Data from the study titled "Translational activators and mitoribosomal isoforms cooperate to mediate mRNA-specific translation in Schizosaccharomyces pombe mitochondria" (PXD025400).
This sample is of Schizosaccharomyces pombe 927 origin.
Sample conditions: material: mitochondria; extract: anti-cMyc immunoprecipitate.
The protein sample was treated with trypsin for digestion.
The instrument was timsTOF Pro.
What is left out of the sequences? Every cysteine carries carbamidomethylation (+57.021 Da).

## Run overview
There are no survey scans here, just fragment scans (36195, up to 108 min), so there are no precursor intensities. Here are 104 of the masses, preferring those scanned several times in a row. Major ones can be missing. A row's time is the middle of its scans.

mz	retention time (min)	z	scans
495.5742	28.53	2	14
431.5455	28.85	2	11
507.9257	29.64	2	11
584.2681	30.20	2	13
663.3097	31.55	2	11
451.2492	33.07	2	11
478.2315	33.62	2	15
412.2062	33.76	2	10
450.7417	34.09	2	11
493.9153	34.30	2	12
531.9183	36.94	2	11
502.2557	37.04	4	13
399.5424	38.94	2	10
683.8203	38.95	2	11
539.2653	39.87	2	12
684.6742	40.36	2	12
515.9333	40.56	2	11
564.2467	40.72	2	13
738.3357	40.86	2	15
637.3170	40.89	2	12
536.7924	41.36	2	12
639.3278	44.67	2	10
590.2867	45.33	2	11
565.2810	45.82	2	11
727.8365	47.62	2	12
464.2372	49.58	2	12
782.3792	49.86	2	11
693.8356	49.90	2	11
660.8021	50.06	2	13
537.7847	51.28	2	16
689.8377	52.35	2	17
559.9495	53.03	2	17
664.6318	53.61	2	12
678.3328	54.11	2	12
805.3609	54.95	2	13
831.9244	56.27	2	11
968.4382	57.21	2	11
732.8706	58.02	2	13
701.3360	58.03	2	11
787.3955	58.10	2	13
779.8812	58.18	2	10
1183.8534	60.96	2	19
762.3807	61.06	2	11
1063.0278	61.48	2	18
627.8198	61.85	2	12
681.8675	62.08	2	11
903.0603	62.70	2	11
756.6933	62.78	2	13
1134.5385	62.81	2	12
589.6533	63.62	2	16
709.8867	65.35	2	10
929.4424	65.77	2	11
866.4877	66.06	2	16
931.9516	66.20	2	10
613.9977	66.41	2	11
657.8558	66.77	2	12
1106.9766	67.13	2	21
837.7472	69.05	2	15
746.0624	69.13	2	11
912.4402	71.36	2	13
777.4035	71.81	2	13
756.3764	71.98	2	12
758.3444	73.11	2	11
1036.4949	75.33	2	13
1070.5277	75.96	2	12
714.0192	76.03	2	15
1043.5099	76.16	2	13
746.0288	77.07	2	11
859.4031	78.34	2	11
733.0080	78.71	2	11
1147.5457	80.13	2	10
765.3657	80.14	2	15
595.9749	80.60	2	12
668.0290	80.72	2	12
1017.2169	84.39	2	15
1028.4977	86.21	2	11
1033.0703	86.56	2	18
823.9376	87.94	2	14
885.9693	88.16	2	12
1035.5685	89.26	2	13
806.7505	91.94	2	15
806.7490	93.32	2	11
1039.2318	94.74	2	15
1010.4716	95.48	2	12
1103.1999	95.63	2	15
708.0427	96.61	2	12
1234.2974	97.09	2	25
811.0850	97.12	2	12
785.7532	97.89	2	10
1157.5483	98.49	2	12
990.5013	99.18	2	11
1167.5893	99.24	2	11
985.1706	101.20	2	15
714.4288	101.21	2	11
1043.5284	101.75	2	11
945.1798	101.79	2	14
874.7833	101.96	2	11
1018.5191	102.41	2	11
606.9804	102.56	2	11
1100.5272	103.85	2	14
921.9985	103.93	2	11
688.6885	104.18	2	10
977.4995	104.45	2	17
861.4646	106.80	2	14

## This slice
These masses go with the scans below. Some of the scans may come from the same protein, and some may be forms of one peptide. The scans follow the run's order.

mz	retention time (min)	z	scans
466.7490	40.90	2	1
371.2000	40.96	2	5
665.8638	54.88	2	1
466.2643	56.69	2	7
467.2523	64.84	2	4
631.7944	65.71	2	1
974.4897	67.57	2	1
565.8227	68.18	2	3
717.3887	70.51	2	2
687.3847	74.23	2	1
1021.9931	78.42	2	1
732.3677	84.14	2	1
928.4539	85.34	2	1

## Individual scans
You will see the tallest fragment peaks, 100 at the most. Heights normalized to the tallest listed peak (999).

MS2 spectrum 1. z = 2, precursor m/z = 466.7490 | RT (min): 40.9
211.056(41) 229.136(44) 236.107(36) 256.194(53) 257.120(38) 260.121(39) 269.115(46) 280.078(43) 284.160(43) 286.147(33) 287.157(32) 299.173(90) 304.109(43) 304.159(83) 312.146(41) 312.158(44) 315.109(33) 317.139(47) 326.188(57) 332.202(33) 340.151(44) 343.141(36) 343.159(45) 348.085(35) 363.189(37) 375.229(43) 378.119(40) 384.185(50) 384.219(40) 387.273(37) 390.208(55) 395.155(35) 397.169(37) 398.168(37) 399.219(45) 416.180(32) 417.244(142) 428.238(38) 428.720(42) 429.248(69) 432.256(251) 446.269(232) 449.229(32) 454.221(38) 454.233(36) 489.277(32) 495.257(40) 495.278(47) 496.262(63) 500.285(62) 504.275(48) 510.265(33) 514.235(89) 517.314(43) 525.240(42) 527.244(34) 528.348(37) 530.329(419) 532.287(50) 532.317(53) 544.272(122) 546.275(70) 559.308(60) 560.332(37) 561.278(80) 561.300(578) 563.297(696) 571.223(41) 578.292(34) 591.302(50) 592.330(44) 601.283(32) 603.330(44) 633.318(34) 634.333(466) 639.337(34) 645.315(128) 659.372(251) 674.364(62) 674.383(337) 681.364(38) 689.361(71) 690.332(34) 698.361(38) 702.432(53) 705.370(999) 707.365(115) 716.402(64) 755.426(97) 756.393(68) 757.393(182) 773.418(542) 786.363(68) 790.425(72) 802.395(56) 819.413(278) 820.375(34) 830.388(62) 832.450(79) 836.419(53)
Top hit: LNAAMSVAR, 99%
Fragment assignments:
- 432.26: y4+
- 563.30: y5+ +M
- 634.33: y6+ +A
- 705.37: y7+ +A
- 819.41: y8+ +N
- 299.17: b3+ +LNA
- 546.28: y5-NH3+
- 802.40: y8-NH3+

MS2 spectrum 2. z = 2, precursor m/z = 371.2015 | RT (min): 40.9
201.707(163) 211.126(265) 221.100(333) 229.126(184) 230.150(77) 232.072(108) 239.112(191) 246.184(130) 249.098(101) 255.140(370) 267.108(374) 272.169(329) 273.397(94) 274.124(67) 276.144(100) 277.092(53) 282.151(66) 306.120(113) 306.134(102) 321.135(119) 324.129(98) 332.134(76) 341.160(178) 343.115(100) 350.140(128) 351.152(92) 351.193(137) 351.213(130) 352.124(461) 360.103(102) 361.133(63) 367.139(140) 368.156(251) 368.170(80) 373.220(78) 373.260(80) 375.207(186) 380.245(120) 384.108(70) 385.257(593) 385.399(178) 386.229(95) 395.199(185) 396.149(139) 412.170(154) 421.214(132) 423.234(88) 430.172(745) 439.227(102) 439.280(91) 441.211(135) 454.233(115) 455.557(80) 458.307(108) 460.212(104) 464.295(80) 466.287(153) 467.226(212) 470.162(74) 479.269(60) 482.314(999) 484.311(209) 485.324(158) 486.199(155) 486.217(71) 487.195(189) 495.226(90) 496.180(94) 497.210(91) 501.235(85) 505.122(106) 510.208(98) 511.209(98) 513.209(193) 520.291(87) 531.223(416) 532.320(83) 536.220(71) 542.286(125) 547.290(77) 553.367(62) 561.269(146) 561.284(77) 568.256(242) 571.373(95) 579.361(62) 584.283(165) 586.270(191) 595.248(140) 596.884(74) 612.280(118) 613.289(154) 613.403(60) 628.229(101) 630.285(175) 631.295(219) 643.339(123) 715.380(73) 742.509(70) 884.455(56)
Top hit: unknown

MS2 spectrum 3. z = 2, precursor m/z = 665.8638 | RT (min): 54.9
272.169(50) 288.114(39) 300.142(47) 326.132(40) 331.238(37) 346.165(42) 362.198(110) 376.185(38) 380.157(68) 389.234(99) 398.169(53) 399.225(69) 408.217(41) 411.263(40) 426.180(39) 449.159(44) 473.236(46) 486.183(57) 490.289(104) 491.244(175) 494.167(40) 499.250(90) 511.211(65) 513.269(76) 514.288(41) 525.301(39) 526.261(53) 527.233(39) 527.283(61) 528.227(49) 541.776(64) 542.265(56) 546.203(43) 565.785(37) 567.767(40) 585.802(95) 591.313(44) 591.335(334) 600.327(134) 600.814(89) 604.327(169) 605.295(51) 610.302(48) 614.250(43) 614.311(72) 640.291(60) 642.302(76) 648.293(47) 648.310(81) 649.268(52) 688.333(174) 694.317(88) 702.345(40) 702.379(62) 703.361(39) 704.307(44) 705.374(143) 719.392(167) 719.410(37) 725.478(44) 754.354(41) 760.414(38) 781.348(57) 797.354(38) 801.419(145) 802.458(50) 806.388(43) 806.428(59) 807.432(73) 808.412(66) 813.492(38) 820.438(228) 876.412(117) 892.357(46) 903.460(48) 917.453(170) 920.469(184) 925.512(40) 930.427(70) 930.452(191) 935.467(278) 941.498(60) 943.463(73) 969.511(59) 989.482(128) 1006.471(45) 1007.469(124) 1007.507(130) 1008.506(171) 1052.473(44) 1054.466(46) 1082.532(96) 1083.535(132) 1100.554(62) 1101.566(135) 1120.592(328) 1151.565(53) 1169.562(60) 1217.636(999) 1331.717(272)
Top hit: LPLSNTTIEGSAK, 99%
Fragment assignments:
- 362.20: y4+
- 491.24: y5+ +E
- 604.33: y6+ +I
- 705.37: y7+ +T
- 806.43: y8+ +T
- 920.47: y9+ +N
- 1007.51: y10+ +S
- 1120.59: y11+ +L
- 1217.64: y12+ +P
- 411.26: b4+
- 525.30: b5+ +N
- 969.51: b9+
- 473.24: y5-H2O+
- 903.46: y9-NH3+
- 989.48: y10-H2O+
- 600.33: y12-H2O++
- 600.81: y12-NH3++
- 513.27: internal PLSNT
- 614.31: internal PLSNTT

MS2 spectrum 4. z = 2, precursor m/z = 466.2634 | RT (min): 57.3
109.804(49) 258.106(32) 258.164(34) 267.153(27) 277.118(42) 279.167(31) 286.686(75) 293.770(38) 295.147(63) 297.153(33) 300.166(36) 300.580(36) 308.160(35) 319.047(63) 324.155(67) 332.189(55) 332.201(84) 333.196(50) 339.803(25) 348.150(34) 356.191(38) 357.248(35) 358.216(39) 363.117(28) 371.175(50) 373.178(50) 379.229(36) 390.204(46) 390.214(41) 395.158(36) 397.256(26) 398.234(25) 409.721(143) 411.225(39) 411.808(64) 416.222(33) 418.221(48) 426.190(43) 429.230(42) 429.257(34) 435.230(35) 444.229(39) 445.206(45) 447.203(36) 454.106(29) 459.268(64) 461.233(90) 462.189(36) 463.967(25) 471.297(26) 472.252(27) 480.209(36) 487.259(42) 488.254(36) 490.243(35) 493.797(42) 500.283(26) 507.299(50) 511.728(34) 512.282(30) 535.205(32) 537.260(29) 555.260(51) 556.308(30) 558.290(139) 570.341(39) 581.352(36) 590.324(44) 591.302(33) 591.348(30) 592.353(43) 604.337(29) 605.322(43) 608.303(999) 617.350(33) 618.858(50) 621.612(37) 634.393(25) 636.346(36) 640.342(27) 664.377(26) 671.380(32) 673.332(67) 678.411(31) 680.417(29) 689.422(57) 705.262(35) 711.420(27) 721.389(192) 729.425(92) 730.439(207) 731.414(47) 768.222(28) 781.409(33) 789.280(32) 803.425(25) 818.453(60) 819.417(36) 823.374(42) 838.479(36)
Top hit: LPIFEANK, 99%
Fragment assignments:
- 332.19: y3+ +ANK
- 461.23: y4+ +E
- 608.30: y5+ +F
- 721.39: y6+ +I
- 818.45: y7+ +P
- 409.72: y7++
- 471.30: b4+
- 671.38: b6+ +EA
- 390.20: internal IFE
- 558.29: internal PIFEA

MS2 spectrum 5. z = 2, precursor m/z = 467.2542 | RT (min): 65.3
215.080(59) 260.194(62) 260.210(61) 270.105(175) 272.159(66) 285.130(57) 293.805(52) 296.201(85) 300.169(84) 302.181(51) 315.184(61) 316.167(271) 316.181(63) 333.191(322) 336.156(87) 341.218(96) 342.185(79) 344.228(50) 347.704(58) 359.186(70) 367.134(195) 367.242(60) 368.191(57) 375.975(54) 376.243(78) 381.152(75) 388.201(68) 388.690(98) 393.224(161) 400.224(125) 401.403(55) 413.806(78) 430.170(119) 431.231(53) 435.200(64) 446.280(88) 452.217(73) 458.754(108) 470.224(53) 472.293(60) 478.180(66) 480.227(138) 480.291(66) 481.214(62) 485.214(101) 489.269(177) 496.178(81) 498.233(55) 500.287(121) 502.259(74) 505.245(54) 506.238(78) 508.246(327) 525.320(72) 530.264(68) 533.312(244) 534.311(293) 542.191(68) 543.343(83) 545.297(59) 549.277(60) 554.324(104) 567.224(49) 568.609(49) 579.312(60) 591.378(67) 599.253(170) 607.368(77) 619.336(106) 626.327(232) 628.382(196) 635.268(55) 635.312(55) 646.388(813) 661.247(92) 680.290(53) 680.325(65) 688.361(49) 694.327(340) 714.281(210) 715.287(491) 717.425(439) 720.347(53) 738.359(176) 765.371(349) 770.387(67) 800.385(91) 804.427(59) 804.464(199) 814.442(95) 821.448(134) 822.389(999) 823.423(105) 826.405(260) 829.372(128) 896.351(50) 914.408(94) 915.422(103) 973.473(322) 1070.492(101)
Top hit: ESALSLWK, 99%
Fragment assignments:
- 333.19: y2+ +WK
- 446.28: y3+ +L
- 533.31: y4+ +S
- 646.39: y5+ +L
- 717.43: y6+ +A
- 804.46: y7+ +S
- 316.17: y2-NH3+
- 628.38: y5-H2O+
- 315.18: y5-NH3++
- 270.11: b3-H2O+
- 470.22: b5-H2O+
- 272.16: internal SAL
- 500.29: internal LSLW
Looks chimeric with: IGAWDFAR [z=2] - y3+ 393.22, y5+ 694.33, y6+ 765.37, y7+ 822.39

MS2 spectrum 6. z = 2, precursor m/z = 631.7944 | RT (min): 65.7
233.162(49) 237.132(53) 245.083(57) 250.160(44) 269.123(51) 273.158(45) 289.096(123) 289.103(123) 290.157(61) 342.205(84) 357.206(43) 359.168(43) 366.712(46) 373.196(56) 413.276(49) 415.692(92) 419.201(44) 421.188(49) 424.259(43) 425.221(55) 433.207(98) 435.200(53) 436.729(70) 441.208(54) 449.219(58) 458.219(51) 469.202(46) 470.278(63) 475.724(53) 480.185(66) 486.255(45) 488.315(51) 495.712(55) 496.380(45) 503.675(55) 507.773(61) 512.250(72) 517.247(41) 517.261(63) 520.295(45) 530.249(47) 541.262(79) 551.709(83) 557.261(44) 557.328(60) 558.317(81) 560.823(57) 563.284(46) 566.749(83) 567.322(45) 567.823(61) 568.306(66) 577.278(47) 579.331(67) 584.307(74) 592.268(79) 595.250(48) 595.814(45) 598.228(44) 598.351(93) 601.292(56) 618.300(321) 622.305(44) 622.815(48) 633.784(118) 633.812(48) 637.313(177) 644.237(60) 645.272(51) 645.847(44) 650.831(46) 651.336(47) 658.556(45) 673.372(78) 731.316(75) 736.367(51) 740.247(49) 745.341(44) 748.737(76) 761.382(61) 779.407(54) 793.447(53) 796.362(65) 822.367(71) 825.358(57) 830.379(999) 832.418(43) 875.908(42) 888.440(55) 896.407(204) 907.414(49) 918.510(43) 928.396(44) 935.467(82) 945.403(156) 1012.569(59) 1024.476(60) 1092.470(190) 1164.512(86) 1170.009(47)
Top hit: VAFDPDEWQR, 80%
Fragment assignments:
- 618.30: y4+
- 830.38: y6+ +PD
- 415.69: y6++
- 945.40: y7+ +D
- 1092.47: y8+ +F
- 433.21: b4+
- 512.25: b5-H2O+

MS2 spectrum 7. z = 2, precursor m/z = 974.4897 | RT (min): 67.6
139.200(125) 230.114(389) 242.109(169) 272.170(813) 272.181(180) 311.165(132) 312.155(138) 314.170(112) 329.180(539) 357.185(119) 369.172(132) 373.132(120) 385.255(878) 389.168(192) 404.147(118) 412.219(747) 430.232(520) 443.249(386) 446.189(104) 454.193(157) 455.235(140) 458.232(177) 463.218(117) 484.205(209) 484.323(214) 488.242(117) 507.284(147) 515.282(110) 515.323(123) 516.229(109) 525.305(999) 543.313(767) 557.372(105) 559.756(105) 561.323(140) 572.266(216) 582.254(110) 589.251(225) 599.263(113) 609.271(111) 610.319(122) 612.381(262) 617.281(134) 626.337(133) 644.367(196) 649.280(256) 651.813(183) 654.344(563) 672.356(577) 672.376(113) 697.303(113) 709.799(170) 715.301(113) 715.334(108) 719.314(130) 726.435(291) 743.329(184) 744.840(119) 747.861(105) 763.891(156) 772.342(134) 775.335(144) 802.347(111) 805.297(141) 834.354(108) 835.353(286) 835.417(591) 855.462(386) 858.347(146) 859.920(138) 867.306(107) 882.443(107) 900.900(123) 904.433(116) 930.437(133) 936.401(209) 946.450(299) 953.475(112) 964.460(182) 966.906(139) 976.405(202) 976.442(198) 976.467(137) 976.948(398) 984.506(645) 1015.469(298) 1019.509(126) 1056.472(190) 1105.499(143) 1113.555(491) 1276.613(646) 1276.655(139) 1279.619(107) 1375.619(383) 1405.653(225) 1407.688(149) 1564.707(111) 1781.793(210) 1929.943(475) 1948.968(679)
Top hit: TQVTIEYEEENGAVIPR, 99%
Fragment assignments:
- 272.17: y2+ +PR
- 385.26: y3+ +I
- 484.32: y4+ +V
- 612.38: y6+ +GA
- 855.46: y8+ +EN
- 984.51: y9+ +E
- 1113.56: y10+ +E
- 1276.61: y11+ +Y
- 1405.65: y12+ +E
- 859.92: y15++ +VTI
- 230.11: b2+ +TQ
- 329.18: b3+ +V
- 430.23: b4+ +T
- 543.31: b5+ +I
- 672.36: b6+ +E
- 835.42: b7+ +Y
- 964.46: b8+ +E
- 312.16: b3-NH3+
- 412.22: b4-H2O+
- 525.31: b5-H2O+
- 654.34: b6-H2O+
- 946.45: b8-H2O+
- 373.13: internal EEN
- 443.25: internal VTIE

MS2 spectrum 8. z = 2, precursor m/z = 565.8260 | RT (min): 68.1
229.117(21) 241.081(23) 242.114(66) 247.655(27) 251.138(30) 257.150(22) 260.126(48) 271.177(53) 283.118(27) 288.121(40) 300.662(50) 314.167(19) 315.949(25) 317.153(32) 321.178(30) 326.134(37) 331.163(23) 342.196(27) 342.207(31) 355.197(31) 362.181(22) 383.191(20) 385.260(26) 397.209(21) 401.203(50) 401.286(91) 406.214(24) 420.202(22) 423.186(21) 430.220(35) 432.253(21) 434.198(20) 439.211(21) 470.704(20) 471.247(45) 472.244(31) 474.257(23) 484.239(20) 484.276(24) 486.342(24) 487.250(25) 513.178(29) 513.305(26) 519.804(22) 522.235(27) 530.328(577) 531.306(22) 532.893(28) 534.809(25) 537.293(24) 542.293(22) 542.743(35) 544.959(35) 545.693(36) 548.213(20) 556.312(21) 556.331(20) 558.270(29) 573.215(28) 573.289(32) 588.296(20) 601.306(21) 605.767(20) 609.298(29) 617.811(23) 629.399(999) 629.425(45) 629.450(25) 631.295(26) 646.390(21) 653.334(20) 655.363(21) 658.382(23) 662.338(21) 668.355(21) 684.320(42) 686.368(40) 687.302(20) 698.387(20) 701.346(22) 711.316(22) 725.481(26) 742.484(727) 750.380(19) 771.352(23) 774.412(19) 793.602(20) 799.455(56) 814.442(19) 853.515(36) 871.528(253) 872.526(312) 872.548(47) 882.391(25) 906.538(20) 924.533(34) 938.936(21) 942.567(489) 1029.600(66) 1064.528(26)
Top hit: TSAELVEIIR, 99%
Fragment assignments:
- 401.29: y3+ +IIR
- 530.33: y4+ +E
- 629.40: y5+ +V
- 742.48: y6+ +L
- 871.53: y7+ +E
- 942.57: y8+ +A
- 1029.60: y9+ +S
- 260.13: b3+ +TSA
- 271.18: y2-NH3+
- 513.31: y4-NH3+
- 853.52: y7-H2O+
- 242.11: b3-H2O+
- 484.24: b5-H2O+
- 229.12: internal VE
- 288.12: internal SAE
- 401.20: internal SAEL
- 471.25: internal ELVE

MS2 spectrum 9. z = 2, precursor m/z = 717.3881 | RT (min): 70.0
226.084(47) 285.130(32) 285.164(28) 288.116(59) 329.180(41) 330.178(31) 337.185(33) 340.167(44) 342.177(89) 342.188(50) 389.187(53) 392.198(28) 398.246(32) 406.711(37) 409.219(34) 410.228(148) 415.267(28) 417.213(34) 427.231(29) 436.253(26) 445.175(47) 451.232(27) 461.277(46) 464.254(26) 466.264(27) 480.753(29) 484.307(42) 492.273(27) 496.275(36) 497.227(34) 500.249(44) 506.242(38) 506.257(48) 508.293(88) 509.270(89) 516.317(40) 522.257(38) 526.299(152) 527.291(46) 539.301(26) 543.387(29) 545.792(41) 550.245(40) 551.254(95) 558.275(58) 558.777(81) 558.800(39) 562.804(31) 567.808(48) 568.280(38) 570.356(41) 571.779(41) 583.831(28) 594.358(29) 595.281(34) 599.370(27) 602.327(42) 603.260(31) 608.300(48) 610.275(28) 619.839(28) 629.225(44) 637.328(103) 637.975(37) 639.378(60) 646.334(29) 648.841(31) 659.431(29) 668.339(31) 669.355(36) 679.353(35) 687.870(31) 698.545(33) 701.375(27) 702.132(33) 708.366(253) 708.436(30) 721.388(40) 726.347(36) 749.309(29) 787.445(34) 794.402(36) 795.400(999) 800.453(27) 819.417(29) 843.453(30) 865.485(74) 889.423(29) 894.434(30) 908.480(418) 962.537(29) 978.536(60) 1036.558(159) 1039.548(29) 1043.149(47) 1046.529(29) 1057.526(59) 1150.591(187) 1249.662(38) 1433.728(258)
Top hit: ALVNQLSAEVYAR, 99%
Fragment assignments:
- 409.22: y3+ +YAR
- 508.29: y4+ +V
- 637.33: y5+ +E
- 708.37: y6+ +A
- 795.40: y7+ +S
- 908.48: y8+ +L
- 1036.56: y9+ +Q
- 1150.59: y10+ +N
- 1249.66: y11+ +V
- 398.25: b4+
- 526.30: b5+ +Q
- 639.38: b6+ +L
- 392.20: y3-NH3+
- 509.27: b5-NH3+
- 288.12: internal SAE
- 329.18: internal QLS
- 342.18: internal VNQ

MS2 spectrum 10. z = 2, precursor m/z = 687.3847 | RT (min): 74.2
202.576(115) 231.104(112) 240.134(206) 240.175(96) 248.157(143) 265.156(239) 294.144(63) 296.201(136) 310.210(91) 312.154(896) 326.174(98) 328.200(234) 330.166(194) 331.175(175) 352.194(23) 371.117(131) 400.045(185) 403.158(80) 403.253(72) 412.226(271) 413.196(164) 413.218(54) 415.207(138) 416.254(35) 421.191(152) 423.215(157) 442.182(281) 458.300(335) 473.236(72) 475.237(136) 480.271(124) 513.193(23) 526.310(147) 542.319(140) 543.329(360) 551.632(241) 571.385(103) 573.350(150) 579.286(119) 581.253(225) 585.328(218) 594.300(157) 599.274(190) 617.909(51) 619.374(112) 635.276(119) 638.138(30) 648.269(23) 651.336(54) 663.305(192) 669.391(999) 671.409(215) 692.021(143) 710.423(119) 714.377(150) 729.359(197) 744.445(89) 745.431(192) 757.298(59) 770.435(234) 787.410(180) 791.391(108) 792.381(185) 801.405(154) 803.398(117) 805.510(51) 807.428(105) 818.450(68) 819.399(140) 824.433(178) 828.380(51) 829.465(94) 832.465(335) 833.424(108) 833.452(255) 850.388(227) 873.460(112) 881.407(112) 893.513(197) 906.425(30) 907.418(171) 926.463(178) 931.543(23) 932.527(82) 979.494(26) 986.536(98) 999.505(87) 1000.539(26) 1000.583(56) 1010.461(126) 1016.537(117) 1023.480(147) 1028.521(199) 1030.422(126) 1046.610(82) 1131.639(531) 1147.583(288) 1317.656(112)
Top hit: EISIVYPNPITK, 99%
Fragment assignments:
- 248.16: y2+ +TK
- 458.30: y4+ +PI
- 669.39: y6+ +PN
- 832.47: y7+ +Y
- 931.54: y8+ +V
- 1131.64: y10+ +SI
- 330.17: b3+ +EIS
- 542.32: b5+ +IV
- 312.15: b3-H2O+

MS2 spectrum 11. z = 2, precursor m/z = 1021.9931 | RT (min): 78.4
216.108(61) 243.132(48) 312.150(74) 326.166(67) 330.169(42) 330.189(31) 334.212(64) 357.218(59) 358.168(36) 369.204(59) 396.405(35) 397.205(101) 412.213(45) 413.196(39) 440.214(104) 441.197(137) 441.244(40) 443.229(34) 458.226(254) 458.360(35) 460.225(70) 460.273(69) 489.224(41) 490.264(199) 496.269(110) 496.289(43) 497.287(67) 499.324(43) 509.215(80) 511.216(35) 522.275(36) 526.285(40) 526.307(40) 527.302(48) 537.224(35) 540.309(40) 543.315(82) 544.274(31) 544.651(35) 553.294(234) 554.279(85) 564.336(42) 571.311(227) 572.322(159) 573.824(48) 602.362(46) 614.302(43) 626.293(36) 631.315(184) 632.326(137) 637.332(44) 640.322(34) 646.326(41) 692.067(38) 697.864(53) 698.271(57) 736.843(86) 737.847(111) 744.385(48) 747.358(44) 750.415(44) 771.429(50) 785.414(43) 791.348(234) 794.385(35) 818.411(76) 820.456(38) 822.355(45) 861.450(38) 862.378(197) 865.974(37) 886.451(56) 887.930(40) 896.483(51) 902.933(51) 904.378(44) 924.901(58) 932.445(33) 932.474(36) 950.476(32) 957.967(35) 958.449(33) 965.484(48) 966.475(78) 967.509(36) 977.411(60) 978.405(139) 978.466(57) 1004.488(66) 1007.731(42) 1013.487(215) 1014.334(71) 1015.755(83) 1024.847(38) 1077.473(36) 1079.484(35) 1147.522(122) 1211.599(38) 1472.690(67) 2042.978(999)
Top hit: QSIELPDIAVDACPSNASR, 99%
Fragment assignments:
- 631.32: y6+
- 791.35: y7+ +C
- 862.38: y8+ +A
- 977.41: y9+ +D
- 1147.52: y11+ +AV
- 1472.69: y14+ +PDI
- 736.84: y14++
- 957.97: y18++
- 458.23: b4+
- 571.31: b5+ +L
- 896.48: b8+ +PDI
- 967.51: b9+ +A
- 312.15: b3-NH3+
- 440.21: b4-H2O+
- 441.20: b4-NH3+
- 553.29: b5-H2O+
- 554.28: b5-NH3+
- 950.48: b9-NH3+
- 543.32: a5+
- 1013.49: precursor-NH3++
- 2042.98: precursor+
- 330.17: internal SIE

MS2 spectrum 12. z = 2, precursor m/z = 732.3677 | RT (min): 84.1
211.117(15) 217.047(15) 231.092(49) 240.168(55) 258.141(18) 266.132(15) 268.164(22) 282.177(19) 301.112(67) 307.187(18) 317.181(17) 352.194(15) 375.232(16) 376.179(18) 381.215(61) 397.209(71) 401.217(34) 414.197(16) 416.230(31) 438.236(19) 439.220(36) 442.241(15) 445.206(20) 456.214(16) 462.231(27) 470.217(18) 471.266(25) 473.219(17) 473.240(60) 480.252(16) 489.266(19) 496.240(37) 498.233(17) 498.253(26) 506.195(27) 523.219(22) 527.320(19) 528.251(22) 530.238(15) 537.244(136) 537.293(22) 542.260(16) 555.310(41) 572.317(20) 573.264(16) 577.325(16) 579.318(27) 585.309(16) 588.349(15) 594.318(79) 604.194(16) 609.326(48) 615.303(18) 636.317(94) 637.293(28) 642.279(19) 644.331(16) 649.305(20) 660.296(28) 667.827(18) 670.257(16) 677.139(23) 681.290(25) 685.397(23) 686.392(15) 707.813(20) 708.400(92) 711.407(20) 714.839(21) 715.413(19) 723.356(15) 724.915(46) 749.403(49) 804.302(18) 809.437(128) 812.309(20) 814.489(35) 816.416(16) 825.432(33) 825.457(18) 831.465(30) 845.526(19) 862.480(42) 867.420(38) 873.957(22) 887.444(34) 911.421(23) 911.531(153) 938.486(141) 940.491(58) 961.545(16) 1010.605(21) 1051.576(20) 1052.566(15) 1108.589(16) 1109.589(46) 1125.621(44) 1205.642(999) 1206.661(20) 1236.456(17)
Top hit: EEPGIETVLDFSK, 99%
Fragment assignments:
- 381.22: y3+ +FSK
- 496.24: y4+ +D
- 609.33: y5+ +L
- 708.40: y6+ +V
- 809.44: y7+ +T
- 938.49: y8+ +E
- 1051.58: y9+ +I
- 1108.59: y10+ +G
- 1205.64: y11+ +P
- 594.32: y11-H2O++
- 637.29: b6-H2O+
- 723.36: precursor-H2O++
- 268.16: internal PGI
- 397.21: internal EPGI
- 498.25: internal PGIET

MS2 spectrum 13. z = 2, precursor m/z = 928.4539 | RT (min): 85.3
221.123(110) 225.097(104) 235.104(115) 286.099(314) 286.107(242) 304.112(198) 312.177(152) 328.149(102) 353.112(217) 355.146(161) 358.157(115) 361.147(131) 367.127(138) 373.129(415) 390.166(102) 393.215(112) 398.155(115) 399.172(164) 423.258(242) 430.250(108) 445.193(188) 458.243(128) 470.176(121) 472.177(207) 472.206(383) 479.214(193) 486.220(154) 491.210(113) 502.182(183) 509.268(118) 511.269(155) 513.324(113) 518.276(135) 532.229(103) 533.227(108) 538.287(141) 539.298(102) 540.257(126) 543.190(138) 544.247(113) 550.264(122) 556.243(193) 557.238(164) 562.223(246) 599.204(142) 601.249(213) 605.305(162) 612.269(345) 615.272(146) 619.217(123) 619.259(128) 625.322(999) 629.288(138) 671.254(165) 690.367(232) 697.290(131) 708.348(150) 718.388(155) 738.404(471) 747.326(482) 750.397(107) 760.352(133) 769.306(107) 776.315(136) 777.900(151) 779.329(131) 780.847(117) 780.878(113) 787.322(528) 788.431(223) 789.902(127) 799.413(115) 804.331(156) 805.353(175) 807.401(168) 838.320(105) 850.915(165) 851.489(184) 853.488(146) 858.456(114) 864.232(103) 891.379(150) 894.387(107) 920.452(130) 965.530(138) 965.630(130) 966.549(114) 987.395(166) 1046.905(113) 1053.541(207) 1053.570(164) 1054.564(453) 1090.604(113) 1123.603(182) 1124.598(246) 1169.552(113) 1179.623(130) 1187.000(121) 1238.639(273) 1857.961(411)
Top hit: SSESVENASNLISDYLK, 99%
Fragment assignments:
- 423.26: y3+ +YLK
- 538.29: y4+ +D
- 625.32: y5+ +S
- 738.40: y6+ +I
- 851.49: y7+ +L
- 965.53: y8+ +N
- 1123.60: y10+ +AS
- 304.11: b3+ +SSE
- 619.26: b6+ +SVE
- 804.33: b8+ +NA
- 891.38: b9+ +S
- 518.28: y9-NH3++
- 286.11: b3-H2O+
- 373.13: b4-H2O+
- 472.21: b5-H2O+
- 601.25: b6-H2O+
- 787.32: b8-NH3+
- 987.40: b10-H2O+
- 445.19: internal ESVE
- 479.21: internal ISDY
- 1124.60: y10+ 13C

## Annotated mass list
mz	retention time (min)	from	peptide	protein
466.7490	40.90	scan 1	LNAAMSVAR	sam1
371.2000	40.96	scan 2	unlabelled	-
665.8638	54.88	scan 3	LPLSNTTIEGSAK	SPAC694.02
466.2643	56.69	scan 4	LPIFEANK	SPAC694.02
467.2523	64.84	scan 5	ESALSLWK	SPAC694.02
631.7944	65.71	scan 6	VAFDPDEWQR (uncertain)	SPAC694.02, if the peptide is right
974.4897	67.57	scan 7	TQVTIEYEEENGAVIPR	sam1
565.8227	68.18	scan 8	TSAELVEIIR	sam1
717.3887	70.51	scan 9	ALVNQLSAEVYAR	SPAC694.02
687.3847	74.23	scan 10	EISIVYPNPITK	SPAC694.02
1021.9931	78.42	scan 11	QSIELPDIAVDACPSNASR	SPAC694.02
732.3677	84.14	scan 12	EEPGIETVLDFSK	SPAC694.02
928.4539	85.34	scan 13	SSESVENASNLISDYLK	SPAC694.02

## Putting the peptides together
- Scans 1, 7 and 8: 3 peptides of S-adenosylmethionine synthase (sam1, O60198). These scans cover residues 147-155, 169-185 and 328-337 of its 382 residues.
- Scans 3, 4, 5, 9, 10, 11, 12 and 13: 8 peptides of Uncharacterized helicase C694.02 (SPAC694.02, Q9P7T8). These scans cover residues 202-218, 225-243, 350-357, 420-432, 645-656, 791-803, 1519-1531 and 1576-1583 of its 1717 residues. Scan 6 may belong here too.